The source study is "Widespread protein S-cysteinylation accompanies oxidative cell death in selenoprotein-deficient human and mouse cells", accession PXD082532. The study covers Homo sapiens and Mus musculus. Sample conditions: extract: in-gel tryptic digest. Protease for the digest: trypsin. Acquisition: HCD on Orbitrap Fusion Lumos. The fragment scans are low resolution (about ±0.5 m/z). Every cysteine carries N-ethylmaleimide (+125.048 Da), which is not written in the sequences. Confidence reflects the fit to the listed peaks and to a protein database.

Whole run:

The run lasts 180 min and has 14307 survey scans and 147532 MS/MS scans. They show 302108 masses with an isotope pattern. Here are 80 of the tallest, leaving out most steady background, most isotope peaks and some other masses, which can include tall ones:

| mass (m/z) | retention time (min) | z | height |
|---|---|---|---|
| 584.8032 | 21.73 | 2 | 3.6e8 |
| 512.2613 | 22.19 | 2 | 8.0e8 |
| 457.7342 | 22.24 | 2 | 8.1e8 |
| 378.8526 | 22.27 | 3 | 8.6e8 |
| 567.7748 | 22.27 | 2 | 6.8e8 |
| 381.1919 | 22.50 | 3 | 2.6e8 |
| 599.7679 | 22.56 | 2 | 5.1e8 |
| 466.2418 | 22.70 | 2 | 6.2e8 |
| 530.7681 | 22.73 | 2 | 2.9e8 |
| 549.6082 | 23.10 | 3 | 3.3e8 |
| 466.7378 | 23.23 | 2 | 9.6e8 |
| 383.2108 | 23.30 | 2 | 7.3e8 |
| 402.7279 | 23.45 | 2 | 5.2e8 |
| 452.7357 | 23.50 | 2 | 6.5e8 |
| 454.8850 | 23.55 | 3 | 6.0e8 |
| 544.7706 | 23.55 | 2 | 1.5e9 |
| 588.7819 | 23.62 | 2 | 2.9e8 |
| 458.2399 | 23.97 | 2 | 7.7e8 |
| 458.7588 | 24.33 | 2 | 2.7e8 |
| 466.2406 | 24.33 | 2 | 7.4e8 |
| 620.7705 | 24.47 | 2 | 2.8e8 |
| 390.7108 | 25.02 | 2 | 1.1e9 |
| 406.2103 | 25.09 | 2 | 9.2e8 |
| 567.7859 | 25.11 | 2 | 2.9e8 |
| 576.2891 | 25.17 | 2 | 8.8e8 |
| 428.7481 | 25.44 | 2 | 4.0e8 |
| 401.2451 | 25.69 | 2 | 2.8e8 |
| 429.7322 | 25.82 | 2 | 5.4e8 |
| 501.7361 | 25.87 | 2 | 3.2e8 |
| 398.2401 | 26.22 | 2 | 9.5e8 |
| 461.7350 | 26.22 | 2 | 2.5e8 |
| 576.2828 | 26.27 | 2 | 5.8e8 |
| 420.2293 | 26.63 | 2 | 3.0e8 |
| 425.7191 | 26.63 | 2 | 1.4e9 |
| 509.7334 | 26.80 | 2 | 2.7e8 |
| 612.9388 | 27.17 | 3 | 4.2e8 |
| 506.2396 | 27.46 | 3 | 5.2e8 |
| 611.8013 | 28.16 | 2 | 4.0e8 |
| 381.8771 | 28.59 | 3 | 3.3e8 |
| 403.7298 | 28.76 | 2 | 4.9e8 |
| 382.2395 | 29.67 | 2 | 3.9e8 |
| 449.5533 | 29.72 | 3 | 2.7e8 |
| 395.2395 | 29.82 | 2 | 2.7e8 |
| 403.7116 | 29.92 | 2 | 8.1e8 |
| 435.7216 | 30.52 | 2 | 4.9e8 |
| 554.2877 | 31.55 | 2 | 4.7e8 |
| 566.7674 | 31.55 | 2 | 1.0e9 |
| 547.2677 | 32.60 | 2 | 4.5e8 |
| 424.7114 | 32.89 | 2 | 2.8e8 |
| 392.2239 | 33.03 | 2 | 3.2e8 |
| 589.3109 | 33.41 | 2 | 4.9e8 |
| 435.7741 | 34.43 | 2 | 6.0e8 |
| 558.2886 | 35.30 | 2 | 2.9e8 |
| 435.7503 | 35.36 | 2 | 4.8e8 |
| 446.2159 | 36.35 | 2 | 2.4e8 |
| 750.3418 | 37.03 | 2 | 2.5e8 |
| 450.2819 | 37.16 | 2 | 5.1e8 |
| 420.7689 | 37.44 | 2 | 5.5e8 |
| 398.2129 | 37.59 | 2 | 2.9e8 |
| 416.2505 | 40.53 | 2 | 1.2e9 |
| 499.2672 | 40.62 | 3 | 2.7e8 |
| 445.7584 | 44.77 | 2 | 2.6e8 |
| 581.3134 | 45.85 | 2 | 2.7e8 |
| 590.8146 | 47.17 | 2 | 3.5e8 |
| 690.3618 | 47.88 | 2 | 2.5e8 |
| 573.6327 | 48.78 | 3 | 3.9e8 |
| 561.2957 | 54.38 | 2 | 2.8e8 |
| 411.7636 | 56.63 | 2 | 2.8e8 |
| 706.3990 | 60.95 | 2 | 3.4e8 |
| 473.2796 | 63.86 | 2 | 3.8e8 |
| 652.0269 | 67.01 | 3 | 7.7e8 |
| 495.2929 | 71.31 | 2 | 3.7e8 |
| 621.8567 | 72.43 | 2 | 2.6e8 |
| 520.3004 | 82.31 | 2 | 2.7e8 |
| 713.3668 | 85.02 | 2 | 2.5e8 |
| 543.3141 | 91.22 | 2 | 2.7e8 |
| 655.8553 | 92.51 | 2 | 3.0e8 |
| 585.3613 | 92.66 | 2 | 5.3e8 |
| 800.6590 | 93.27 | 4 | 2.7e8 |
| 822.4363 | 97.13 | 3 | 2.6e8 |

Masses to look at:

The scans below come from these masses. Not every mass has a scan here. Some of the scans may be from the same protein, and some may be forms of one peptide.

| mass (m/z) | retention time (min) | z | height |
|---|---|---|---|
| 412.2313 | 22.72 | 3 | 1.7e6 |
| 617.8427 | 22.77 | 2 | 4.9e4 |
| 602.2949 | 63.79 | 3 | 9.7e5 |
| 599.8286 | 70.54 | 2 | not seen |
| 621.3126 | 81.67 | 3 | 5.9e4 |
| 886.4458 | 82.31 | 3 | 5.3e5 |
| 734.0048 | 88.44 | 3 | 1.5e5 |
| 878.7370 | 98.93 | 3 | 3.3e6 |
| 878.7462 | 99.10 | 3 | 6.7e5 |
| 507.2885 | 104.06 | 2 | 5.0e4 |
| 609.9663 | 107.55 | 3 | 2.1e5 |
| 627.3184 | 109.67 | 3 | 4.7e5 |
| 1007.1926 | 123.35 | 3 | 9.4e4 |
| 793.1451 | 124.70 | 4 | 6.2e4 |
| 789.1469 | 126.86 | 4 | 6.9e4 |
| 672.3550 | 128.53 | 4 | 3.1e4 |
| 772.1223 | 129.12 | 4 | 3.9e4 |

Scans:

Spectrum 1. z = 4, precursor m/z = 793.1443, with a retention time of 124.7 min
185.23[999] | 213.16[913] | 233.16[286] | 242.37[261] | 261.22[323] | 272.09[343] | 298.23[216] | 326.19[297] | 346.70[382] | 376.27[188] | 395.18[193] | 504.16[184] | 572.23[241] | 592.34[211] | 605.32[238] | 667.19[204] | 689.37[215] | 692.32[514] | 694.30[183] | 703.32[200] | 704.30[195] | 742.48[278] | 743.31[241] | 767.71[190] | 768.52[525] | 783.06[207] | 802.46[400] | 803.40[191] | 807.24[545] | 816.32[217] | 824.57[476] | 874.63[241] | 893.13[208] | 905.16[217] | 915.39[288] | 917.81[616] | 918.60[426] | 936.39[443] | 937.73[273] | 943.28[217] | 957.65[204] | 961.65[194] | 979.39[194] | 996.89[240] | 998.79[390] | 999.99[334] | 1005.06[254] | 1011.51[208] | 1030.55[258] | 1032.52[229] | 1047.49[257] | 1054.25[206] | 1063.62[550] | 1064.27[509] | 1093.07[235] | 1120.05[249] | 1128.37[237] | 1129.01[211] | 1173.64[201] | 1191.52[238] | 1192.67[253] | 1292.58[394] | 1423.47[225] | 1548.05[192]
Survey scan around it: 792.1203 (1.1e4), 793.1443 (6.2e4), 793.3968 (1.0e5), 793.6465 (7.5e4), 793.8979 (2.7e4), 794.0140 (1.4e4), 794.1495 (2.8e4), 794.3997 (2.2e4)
Best candidate: IVLFDTLLEEYSVLNKDIQEDSGM[Oxidation]EPR [secure, 99%]
Source protein: CAAX prenyl protease 1 homolog (ZMPSTE24, O75844, Homo sapiens)
Annotated peaks:
185.23  a2
213.16  b2
917.81  y16++
1063.62  y18++
807.24  y7
692.32  y6
1064.27  y9
824.57  y14++
936.39  y8
802.46  b7
1292.58  y11
998.79  y17++
346.70  y6++
272.09  y2
326.19  b3
915.39  b8
996.89  b17++
605.32  y5
1128.37  y19++
298.23  a3
689.37  b6
1173.64  b10
803.40  b7 isotope
767.71  y13++

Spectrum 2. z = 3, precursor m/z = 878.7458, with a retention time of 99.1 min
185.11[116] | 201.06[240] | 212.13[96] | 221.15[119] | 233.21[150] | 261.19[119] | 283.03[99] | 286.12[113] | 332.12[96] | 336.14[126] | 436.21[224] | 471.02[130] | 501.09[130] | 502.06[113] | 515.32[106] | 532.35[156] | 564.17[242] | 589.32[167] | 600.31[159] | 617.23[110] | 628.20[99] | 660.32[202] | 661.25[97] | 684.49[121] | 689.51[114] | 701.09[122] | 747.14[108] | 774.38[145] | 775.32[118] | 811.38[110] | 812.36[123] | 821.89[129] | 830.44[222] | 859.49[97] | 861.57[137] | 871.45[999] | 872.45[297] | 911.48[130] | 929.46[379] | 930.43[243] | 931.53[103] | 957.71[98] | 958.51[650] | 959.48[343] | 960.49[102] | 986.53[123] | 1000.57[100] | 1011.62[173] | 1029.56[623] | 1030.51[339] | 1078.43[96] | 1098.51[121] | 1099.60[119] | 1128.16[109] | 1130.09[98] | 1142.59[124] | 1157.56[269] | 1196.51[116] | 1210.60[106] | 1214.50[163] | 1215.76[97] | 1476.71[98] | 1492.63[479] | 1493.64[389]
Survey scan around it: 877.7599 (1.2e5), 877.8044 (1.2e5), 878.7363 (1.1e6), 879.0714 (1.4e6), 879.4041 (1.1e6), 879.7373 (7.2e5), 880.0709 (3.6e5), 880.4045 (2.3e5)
Best candidate: EGLHYTEVCGYDIASPNAGPLFR [secure, 99%]
Source protein: Tripeptidyl-peptidase 2 (TPP2, P29144, Homo sapiens)
Annotated peaks:
871.45  y8
958.51  y9
1029.56  y10
1492.63  b12
1493.64  b12 isotope
929.46  b8
959.48  y9 isotope
1030.51  y10 isotope
872.45  y8 isotope
930.43  b8 isotope
436.21  y8++
830.44  b7
660.32  y6
589.32  y5
1214.50  b10
600.31  b5
532.35  y4
774.38  y7
911.48  b8-H2O
1142.59  y11
812.36  b7-H2O
1196.51  b10-H2O
689.51  b11++
747.14  b12++
515.32  y4-NH3 or y10++
661.25  y6 isotope
1215.76  y21-H2O++

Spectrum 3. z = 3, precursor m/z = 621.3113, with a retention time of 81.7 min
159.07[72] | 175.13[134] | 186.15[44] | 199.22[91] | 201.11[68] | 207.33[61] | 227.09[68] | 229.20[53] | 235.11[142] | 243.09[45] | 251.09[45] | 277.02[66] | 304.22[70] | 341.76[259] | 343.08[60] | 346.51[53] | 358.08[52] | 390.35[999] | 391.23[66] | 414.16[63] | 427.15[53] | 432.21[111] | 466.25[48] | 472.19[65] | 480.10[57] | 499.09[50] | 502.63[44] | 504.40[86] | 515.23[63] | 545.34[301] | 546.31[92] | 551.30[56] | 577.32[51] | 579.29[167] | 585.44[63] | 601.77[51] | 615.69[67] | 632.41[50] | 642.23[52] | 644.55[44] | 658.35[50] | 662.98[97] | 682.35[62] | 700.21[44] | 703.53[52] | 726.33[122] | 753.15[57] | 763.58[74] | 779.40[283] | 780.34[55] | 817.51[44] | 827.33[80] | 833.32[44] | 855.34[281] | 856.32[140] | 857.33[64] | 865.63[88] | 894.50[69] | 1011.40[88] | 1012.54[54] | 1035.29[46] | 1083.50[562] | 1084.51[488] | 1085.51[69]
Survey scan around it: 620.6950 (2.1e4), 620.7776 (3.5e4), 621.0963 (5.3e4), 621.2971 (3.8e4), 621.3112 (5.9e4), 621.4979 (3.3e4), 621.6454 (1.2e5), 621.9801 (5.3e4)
Best candidate: RGETIFEIDPHLQER with a sodium ion in place of a proton (+21.982 Da) (unlocalised) [probable, 90%]
Source protein: Suppressor of fused homolog (SUFU, Q9UMX1, Homo sapiens)
Annotated peaks:
390.35  y6++
1083.50  b9
1084.51  b9 isotope
545.34  y4
779.40  y6
855.34  b7
341.76  y5++
579.29  b5
856.32  b7 isotope
175.13  y1
726.33  b6
432.21  y3
546.31  y4 isotope
504.40  y8++
304.22  y2
894.50  y7
414.16  y3-H2O
682.35  y5
551.30  a5
780.34  y6 isotope
642.23  y10++
466.25  b4
186.15  a2

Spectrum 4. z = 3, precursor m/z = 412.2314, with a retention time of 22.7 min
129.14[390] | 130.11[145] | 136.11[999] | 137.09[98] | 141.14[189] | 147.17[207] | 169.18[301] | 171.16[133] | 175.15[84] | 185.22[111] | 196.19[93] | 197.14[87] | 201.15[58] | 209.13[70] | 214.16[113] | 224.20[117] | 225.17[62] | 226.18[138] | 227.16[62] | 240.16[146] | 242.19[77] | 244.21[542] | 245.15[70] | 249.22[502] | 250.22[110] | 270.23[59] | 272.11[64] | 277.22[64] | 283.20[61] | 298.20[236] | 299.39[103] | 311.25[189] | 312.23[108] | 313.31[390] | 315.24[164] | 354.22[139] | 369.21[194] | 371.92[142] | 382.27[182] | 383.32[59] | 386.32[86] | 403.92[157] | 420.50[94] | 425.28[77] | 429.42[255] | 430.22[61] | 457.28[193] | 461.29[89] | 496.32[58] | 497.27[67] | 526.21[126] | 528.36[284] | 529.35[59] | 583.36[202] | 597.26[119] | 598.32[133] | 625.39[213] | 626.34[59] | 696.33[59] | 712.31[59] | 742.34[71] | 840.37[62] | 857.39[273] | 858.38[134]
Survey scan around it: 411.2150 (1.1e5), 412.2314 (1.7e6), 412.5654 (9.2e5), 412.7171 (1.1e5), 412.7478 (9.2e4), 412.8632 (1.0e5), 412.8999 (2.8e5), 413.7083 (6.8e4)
Best candidate: [Acetyl]-AKPAEAPAAAAPK [probable, 90%]
Source protein: Dihydrolipoyllysine-residue succinyltransferase component of 2-oxoglutarate dehydrogenase complex, mitochondrial (DLST, P36957, Homo sapiens)
Annotated peaks:
244.21  y2
129.14  y1-H2O
313.31  y7++
528.36  y6
298.20  y3-NH3
625.39  y7
147.17  y1
369.21  y4-NH3
457.28  y5
311.25  a3
382.27  a4
315.24  y3
354.22  b7++
226.18  y2-H2O
224.20  b2-H2O
214.16  a2
386.32  y4
425.28  b9++
242.19  b2
497.27  y11++
626.34  y7 isotope
696.33  y8
270.23  b5++
529.35  y6 isotope
496.32  b11++

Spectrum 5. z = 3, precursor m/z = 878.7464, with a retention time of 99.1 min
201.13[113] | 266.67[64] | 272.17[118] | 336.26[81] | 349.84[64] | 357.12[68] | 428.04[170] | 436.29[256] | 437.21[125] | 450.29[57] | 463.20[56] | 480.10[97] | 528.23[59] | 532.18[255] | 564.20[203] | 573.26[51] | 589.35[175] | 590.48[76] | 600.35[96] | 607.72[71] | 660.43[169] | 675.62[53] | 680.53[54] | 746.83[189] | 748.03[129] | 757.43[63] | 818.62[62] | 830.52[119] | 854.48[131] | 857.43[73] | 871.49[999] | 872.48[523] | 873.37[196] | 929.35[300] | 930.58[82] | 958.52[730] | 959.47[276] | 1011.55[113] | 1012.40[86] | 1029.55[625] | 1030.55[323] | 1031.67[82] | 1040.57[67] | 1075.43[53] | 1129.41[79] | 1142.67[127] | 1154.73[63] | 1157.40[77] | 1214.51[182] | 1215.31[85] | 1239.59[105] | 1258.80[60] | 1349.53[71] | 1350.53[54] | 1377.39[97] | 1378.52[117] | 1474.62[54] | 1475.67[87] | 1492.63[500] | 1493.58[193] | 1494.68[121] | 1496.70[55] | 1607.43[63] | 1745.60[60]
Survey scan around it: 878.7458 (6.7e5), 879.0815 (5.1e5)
The same precursor as scan 2 and at about the same time. Recurring here: that scan's b12++, y5, y6, y8, y8++, y9, y10 and y11.
Best candidate: EGLHYTEVCGYDIASPNAGPLFR [secure, 99%]
Source protein: Tripeptidyl-peptidase 2 (TPP2, P29144, Homo sapiens)
Annotated peaks:
871.49  y8
958.52  y9
1029.55  y10
872.48  y8 isotope
1492.63  b12
1030.55  y10 isotope
929.35  b8
959.47  y9 isotope
436.29  y8++
1493.58  b12 isotope
746.83  b12++
1214.51  b10
589.35  y5
660.43  y6
854.48  y8-NH3
1142.67  y11
272.17  a3
1011.55  y10-H2O
480.10  y9++
600.35  b5
1012.40  y10-H2O isotope
1215.31  b10 isotope
1129.41  a9
590.48  y5 isotope
607.72  b10++
266.67  y4++
757.43  y7-NH3
1474.62  b12-H2O
680.53  b11-H2O++

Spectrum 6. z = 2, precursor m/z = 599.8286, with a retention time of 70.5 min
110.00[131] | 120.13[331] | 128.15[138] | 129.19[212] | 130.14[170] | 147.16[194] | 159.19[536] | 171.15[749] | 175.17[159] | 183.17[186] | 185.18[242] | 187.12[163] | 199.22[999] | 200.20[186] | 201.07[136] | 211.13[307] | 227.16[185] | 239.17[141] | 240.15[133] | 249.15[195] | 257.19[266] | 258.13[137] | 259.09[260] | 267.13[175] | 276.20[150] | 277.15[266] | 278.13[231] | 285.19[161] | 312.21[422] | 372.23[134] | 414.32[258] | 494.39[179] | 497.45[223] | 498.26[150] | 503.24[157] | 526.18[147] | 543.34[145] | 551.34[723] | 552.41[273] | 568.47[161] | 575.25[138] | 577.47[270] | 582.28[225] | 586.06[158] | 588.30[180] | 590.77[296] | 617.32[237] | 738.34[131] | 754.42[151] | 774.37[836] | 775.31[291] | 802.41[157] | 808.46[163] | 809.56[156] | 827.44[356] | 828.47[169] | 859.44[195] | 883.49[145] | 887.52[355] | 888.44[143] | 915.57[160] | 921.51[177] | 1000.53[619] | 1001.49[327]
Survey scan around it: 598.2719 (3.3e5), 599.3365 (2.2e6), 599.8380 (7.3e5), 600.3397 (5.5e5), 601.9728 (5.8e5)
Best candidate: VVLLGEGCVGK [secure, 99%]
Source protein: Ras-related protein Rab-21 (RAB21, Q9UL25, Homo sapiens)
Annotated peaks:
199.22  b2
774.37  y7
171.15  a2
1000.53  y9
312.21  b3
887.52  y8
1001.49  y9 isotope
590.77  precursor-H2O++
775.31  y7 isotope
129.19  y1-H2O
147.16  y1
588.30  y5
187.12  y2-NH3
285.19  y3-H2O
888.44  y8 isotope

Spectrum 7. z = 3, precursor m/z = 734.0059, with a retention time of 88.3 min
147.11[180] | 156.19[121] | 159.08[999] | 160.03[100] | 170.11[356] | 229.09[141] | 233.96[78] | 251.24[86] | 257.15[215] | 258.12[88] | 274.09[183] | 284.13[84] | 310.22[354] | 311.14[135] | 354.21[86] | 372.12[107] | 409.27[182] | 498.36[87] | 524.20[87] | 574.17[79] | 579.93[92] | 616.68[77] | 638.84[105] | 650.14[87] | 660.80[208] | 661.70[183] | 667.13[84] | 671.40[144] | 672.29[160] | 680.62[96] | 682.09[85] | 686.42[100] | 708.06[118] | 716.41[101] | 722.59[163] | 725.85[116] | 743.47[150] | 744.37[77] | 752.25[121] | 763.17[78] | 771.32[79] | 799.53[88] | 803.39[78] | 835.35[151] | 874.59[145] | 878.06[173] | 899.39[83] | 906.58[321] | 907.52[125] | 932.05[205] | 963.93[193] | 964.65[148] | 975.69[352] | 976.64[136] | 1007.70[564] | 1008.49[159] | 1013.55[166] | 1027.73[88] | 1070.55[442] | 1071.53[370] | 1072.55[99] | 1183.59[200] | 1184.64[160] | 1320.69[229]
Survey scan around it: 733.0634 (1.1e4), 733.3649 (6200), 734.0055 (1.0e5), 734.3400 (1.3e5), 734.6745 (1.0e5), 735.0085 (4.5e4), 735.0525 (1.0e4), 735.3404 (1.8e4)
Best candidate: WSDGSM[Oxidation]SLHLGNEVFDVYK [secure, 99%]
Source protein: RNA polymerase-associated protein LEO1 (LEO1, Q8WVC0, Homo sapiens)
Annotated peaks:
159.08  Imm-W
1007.70  y18++
1070.55  y9
1071.53  y9 isotope
310.22  y2
906.58  y16++
1320.69  y11
660.80  y11++
1183.59  y10
963.93  y17++
274.09  b2
409.27  y3
147.11  y1
878.06  y15++
1013.55  y8
1184.64  y10 isotope
672.29  y18+++
671.40  y5
1027.73  b18++
524.20  y4
899.39  y7

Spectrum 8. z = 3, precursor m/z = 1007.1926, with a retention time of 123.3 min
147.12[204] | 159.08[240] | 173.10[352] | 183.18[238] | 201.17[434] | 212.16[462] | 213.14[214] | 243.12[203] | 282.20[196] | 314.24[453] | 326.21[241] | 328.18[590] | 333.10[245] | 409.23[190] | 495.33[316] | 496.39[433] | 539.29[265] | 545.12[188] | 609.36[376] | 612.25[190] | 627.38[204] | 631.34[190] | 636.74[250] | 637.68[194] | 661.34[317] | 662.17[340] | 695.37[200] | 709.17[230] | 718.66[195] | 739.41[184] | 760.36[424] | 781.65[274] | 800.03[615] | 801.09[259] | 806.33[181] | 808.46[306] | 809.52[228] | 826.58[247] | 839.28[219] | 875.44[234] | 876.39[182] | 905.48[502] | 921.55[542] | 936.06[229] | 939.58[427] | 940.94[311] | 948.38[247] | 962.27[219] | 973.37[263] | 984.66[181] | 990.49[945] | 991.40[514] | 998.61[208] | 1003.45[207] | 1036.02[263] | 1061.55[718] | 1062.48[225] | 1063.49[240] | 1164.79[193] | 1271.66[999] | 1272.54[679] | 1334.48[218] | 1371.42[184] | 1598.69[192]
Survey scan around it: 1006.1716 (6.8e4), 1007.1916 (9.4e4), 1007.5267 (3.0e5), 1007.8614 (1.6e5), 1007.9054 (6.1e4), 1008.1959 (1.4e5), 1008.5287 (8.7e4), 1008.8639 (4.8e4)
Best candidate: TVLLSIQALLSAPNPDDPLAN[Deamidated]DVAEQWK [probable, 95%]
Source protein: Ubiquitin-conjugating enzyme E2 N (UBE2N, P61088, Homo sapiens)
Annotated peaks:
1271.66  y11
990.49  y8
1061.55  y9
1272.54  y11 isotope
800.03  y14++
921.55  b9-H2O
991.40  y8 isotope
905.48  y16++
314.24  b3
201.17  b2
496.39  b5-H2O
939.58  b9
760.36  y6
609.36  b6-H2O
173.10  a2
661.34  y5
940.94  y17++
808.46  b16-H2O++ or b8-H2O
973.37  y8-NH3
826.58  b8
333.10  y2
159.08  Imm-W
183.18  b2-H2O
875.44  y7
1062.48  y9 isotope
627.38  b6
147.12  y1
1598.69  y14
409.23  b4-H2O
984.66  y18++

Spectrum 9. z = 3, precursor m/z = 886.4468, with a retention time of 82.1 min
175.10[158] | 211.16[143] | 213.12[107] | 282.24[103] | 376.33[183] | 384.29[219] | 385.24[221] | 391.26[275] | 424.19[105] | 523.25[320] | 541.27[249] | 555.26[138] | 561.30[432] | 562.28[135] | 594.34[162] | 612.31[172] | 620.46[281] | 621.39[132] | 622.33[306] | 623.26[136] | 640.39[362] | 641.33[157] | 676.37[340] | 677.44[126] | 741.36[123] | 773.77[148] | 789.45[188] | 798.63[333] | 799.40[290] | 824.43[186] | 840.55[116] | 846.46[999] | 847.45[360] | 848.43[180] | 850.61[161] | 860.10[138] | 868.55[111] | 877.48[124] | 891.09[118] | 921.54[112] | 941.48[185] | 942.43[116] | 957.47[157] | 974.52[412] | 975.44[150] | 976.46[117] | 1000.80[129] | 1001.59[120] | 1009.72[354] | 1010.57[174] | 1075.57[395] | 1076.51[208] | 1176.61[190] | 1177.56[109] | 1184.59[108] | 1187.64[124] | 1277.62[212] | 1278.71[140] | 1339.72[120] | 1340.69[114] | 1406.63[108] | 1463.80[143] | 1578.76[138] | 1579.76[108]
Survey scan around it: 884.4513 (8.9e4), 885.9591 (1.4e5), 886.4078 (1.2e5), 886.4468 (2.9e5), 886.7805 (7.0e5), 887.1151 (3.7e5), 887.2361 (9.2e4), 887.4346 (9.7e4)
Best candidate: [Acetyl]-VDKGVVPLAGTDGETTTQGLDGLSER [favoured, 75%]; or VDK[Acetyl]GVVPLAGTDGETTTQGLDGLSER [outside chance, 10%]
Source protein: Fructose-bisphosphate aldolase C (ALDOC, P09972, Homo sapiens)
Annotated peaks for the first candidate:
846.46  y8
561.30  y5
974.52  y9
1075.57  y10
640.39  b6
847.45  y8 isotope
1009.72  y20++
676.37  y6
523.25  b5-H2O
622.33  b6-H2O
391.26  y3
541.27  b5
385.24  b3
1277.62  y12
1076.51  y10 isotope
1176.61  y11
789.45  y7
850.61  b8
175.10  y1
957.47  y9-NH3
641.33  b6 isotope
975.44  y9 isotope
1463.80  y14 or b15-H2O
1278.71  y12 isotope
860.10  y17-H2O++
1578.76  y15
623.26  b6-H2O isotope
562.28  y5 isotope
677.44  y6 isotope
741.36  b15++
840.55  y16++
921.54  b9
1177.56  y11 isotope
1579.76  y15 isotope
1406.63  y13
424.19  b4-H2O or y8++

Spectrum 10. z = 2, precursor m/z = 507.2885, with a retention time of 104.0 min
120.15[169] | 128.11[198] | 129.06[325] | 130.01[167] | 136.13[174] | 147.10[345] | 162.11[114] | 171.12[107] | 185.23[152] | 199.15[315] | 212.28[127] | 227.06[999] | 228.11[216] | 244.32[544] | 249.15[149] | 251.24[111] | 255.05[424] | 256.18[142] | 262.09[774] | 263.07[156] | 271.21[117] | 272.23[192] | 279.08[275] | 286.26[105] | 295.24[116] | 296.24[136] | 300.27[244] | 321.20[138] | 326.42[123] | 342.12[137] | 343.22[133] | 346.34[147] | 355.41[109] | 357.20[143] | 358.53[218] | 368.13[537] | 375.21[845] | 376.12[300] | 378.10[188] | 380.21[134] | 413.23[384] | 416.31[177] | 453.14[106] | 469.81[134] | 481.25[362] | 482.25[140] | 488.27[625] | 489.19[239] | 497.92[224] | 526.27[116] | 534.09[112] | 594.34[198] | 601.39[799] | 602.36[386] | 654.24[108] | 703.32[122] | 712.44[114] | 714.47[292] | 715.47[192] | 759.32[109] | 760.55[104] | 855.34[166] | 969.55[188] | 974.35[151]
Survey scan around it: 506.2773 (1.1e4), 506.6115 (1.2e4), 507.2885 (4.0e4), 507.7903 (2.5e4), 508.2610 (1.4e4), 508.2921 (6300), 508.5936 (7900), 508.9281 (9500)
Best candidate: CALLILDK [secure, 99%]
Source protein: Serine/threonine-protein phosphatase 6 regulatory ankyrin repeat subunit B (ANKRD44, Q8N8A2, Homo sapiens)
Annotated peaks:
375.21  y3
601.39  y5
262.09  y2
488.27  y4
602.36  y5 isotope
413.23  b3
147.10  y1
129.06  y1-H2O
376.12  y3 isotope
714.47  y6
489.19  y4 isotope
357.20  y3-H2O
526.27  b4

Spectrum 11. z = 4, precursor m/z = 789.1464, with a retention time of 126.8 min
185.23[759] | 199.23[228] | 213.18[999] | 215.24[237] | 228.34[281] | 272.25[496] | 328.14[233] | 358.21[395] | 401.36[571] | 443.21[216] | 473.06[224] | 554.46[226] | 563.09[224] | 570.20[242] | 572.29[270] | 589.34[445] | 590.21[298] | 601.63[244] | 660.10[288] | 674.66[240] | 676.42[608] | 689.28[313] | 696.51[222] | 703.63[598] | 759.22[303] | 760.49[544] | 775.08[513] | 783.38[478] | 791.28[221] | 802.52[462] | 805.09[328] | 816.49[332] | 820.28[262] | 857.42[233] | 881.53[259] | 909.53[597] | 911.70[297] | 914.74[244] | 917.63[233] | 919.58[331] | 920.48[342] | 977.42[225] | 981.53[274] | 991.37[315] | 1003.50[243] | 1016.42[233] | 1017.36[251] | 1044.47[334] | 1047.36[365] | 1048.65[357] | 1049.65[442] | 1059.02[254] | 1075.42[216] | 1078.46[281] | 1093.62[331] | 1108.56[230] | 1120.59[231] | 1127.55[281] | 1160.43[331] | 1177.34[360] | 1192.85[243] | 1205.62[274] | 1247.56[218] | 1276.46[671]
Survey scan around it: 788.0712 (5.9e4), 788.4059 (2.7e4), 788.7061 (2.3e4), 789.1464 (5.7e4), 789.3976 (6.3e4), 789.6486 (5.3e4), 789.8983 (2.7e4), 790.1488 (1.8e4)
Relative to scan 1, this peptide measures about 15.99 Da lighter. The peaks in common include scan 1's b2, b7 and y2. Shifted by that mass: that scan's y5 to 589.34, y6 to 676.42, y7 to 791.28, y8 to 920.48, y9 to 1048.65.
Best candidate: IVLFDTLLEEYSVLNKDIQEDSGMEPR [secure, 99%]
Source protein: CAAX prenyl protease 1 homolog (ZMPSTE24, O75844, Homo sapiens)
Annotated peaks:
213.18  b2
185.23  a2
1276.46  y11
676.42  y6
909.53  y16++
401.36  y3
272.25  y2
802.52  b7
589.34  y5
1048.65  y9
920.48  y8
816.49  y14++
991.37  y17++
981.53  y25+++
791.28  y7

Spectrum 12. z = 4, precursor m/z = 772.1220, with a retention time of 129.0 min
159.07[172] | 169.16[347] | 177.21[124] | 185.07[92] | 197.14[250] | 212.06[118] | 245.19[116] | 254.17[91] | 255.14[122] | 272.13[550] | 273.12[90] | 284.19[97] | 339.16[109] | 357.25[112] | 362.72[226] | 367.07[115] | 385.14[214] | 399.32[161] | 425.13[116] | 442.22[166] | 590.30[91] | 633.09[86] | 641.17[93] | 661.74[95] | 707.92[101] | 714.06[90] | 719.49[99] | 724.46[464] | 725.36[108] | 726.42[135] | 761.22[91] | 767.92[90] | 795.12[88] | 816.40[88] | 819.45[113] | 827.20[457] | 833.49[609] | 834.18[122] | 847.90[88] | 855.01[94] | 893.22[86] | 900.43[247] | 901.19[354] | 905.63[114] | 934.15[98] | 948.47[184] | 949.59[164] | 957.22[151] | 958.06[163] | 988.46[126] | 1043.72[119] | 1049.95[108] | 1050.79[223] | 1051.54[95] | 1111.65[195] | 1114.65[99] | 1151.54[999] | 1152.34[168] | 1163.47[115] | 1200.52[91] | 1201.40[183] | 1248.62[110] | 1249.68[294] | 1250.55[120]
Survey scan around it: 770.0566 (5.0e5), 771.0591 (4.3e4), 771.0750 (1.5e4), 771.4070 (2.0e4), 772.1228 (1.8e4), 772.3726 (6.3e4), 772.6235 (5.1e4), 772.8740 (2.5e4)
Best candidate: [Acetyl]-DNLGFPVSDWLFSMWHYSHPPLLER [uncertain, 55%]
Source protein: CAAX prenyl protease 1 homolog (ZMPSTE24, O75844, Homo sapiens), if the peptide is right
Annotated peaks:
1151.54  y18++
833.49  y20+++
272.13  b2
724.46  y6
827.20  y13++
900.43  y14++
362.72  y6++
385.14  b3
1111.65  y9
948.47  y8
159.07  Imm-W
442.22  b4
957.22  y15++
357.25  a3
1248.62  y10
725.36  y6 isotope
1049.95  y16++
254.17  b2-H2O
761.22  b13++
1200.52  y19++

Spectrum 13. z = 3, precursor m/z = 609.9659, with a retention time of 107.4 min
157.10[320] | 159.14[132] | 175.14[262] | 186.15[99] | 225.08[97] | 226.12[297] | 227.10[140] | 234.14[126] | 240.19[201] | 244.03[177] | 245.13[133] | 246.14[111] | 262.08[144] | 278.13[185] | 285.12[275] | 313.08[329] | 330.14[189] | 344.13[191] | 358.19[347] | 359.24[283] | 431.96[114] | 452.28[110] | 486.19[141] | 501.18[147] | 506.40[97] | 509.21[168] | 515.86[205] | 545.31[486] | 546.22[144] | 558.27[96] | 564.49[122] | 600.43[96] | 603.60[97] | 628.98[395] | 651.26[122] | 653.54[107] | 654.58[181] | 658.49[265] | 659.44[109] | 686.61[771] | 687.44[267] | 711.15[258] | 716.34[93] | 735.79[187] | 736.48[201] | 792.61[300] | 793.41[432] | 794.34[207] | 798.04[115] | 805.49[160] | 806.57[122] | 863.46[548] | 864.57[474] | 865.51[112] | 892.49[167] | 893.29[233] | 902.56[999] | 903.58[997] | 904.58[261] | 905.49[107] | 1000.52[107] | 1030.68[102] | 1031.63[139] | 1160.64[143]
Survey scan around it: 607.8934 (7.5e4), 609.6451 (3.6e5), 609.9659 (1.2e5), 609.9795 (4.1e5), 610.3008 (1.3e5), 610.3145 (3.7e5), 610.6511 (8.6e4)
Best candidate: CEVN[Deamidated]GAGAHPLFAFLR [probable, 90%]
Source protein: Glutathione peroxidase 1 (GPX1, P07203, Homo sapiens)
Annotated peaks:
686.61  y13++
863.46  y7
628.98  y12++
358.19  b2 or y9+++
157.10  y1-H2O
175.14  y1
330.14  a2
735.79  y14++
501.18  y8++
653.54  y5 or b12-NH3++
1000.52  y8
506.40  y4
600.43  y11++

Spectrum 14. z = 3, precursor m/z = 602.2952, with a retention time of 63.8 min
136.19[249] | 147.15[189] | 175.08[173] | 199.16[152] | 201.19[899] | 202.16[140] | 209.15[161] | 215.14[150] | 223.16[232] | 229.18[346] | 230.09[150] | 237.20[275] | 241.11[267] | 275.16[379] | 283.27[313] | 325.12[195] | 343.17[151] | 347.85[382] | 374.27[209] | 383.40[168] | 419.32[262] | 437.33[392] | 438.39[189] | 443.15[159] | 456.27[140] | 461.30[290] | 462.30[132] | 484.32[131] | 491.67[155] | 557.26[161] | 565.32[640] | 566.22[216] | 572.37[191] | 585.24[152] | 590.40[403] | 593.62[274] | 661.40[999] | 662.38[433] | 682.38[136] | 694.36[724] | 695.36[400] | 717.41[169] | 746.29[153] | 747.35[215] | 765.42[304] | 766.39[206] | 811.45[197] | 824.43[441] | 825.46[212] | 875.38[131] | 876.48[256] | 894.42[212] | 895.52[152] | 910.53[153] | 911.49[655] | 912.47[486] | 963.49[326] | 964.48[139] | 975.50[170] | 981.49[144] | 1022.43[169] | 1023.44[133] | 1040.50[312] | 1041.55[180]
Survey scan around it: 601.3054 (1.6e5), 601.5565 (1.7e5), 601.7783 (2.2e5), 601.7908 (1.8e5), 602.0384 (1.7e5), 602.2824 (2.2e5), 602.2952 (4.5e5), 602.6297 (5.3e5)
Best candidate: HVSIQEAESYAESVGAK [secure, 99%]
Source protein: Ras-related protein Rab-21 (RAB21, Q9UL25, Homo sapiens)
Annotated peaks:
661.40  y7
201.19  y2-NH3
694.36  b6
911.49  y9
565.32  b5
912.47  y9 isotope
824.43  y8
662.38  y7 isotope
590.40  y6
695.36  b6 isotope
437.33  b4
347.85  b6++
275.16  y3
963.49  b9-H2O
283.27  b5++
1040.50  y10
765.42  b7
461.30  y5
237.20  b2
419.32  b4-H2O
876.48  b8-H2O
136.19  Imm-Y
566.22  b5 isotope
825.46  y8 isotope
894.42  b8
374.27  y4
572.37  y6-H2O
147.15  y1
1041.55  y10 isotope
383.40  b7++
209.15  a2
895.52  b8 isotope
981.49  b9
456.27  y9++
964.48  b9-H2O isotope

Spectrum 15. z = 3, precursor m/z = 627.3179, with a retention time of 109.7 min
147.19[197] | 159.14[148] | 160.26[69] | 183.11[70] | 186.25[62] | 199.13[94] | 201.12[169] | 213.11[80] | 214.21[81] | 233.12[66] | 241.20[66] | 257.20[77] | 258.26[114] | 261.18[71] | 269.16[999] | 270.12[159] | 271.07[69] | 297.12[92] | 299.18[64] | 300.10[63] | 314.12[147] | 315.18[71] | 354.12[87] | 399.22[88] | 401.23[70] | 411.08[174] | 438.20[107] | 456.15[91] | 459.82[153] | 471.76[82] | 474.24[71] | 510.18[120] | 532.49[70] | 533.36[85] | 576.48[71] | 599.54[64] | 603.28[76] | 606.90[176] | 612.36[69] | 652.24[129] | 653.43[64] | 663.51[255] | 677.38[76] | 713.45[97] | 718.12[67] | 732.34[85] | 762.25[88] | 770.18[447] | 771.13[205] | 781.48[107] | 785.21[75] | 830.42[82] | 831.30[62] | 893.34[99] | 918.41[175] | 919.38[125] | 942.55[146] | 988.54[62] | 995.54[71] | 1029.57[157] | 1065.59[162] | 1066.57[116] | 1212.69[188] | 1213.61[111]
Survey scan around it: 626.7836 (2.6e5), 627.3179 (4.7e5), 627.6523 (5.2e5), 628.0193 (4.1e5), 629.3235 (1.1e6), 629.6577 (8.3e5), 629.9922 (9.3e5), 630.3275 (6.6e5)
Best candidate: CIGGVIFFHETLYQK [secure, 99%]
Source protein: Fructose-bisphosphate aldolase C (ALDOC, P09972, Homo sapiens)
Annotated peaks:
269.16  b5-H2O++
770.18  y13++
663.51  y10++
147.19  y1
1212.69  y9
606.90  y9++
918.41  y7
201.12  a1
1065.59  y8
459.82  y7++
314.12  a2
919.38  y7 isotope
1066.57  y8 isotope
258.26  y2-NH3
1213.61  y9 isotope
781.48  y6
438.20  y3 or b4-H2O
456.15  b4
399.22  b3
533.36  y8++ or y4-H2O
257.20  y2-H2O

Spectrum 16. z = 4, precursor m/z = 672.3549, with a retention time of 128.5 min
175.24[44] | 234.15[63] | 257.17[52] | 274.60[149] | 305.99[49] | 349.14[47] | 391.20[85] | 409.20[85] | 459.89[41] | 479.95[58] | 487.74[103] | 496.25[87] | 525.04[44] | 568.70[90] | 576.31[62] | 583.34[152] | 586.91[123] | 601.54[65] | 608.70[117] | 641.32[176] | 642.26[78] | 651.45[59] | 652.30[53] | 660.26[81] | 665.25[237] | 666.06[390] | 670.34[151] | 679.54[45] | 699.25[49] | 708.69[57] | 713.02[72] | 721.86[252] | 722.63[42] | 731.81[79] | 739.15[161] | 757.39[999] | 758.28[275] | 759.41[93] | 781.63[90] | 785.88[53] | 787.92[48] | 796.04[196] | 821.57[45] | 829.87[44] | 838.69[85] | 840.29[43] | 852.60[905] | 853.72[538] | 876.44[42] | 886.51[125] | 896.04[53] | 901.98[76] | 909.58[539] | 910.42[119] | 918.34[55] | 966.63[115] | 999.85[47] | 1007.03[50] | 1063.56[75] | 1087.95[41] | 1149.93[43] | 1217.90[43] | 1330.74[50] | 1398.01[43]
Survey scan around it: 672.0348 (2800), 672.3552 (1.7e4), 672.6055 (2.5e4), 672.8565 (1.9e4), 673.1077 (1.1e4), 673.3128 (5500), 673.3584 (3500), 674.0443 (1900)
Best candidate: DQFLHPIDLHLLFNLISSSSSFR [secure, 99%]
Source protein: Vacuolar fusion protein MON1 homolog A (MON1A, Q86VX9, Homo sapiens)
Annotated peaks:
757.39  y7
852.60  b14++
758.28  y7 isotope
721.86  b12++
665.25  b11++
641.32  b5
583.34  y5
670.34  y6
608.70  b10++
496.25  y4
391.20  b3
409.20  y3
642.26  b5 isotope
713.02  b12-H2O++
679.54  y12++
175.24  y1

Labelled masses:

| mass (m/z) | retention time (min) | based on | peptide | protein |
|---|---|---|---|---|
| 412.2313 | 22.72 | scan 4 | [Acetyl]-AKPAEAPAAAAPK | DLST |
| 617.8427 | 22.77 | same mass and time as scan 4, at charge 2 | [Acetyl]-AKPAEAPAAAAPK | DLST |
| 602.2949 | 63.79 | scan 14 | HVSIQEAESYAESVGAK | RAB21 |
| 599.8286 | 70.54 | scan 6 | VVLLGEGCVGK | RAB21 |
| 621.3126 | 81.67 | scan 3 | RGETIFEIDPHLQER and a sodium ion in place of a proton (+21.982 Da), position not fixed by the fragments | SUFU |
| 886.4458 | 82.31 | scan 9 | [Acetyl]-VDKGVVPLAGTDGETTTQGLDGLSER (site uncertain) | ALDOC |
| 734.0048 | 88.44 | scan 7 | WSDGSM[Oxidation]SLHLGNEVFDVYK | LEO1 |
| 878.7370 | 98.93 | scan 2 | EGLHYTEVCGYDIASPNAGPLFR | TPP2 |
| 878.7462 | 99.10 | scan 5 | EGLHYTEVCGYDIASPNAGPLFR | TPP2 |
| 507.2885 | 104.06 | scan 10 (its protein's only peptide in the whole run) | CALLILDK | ANKRD44 (rests on one peptide) |
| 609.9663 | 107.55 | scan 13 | CEVN[Deamidated]GAGAHPLFAFLR | GPX1 |
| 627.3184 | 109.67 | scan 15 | CIGGVIFFHETLYQK | ALDOC |
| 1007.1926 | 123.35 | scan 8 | TVLLSIQALLSAPNPDDPLAN[Deamidated]DVAEQWK | UBE2N |
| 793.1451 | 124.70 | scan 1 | IVLFDTLLEEYSVLNKDIQEDSGM[Oxidation]EPR | ZMPSTE24 |
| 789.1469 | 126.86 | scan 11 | IVLFDTLLEEYSVLNKDIQEDSGMEPR | ZMPSTE24 |
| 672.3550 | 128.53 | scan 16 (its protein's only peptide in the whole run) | DQFLHPIDLHLLFNLISSSSSFR | MON1A (rests on one peptide) |
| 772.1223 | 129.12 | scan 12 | [Acetyl]-DNLGFPVSDWLFSMWHYSHPPLLER (uncertain) | ZMPSTE24, if the peptide is right |

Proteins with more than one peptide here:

- Scans 6 and 14: 2 peptides of Ras-related protein Rab-21 (RAB21, Q9UL25, Homo sapiens). These scans cover residues 22-32 and 141-157 of its 225 residues.
- Scans 9 and 15: 2 peptides of Fructose-bisphosphate aldolase C (ALDOC, P09972, Homo sapiens). These scans cover residues 73-87 and 109-134 of its 364 residues.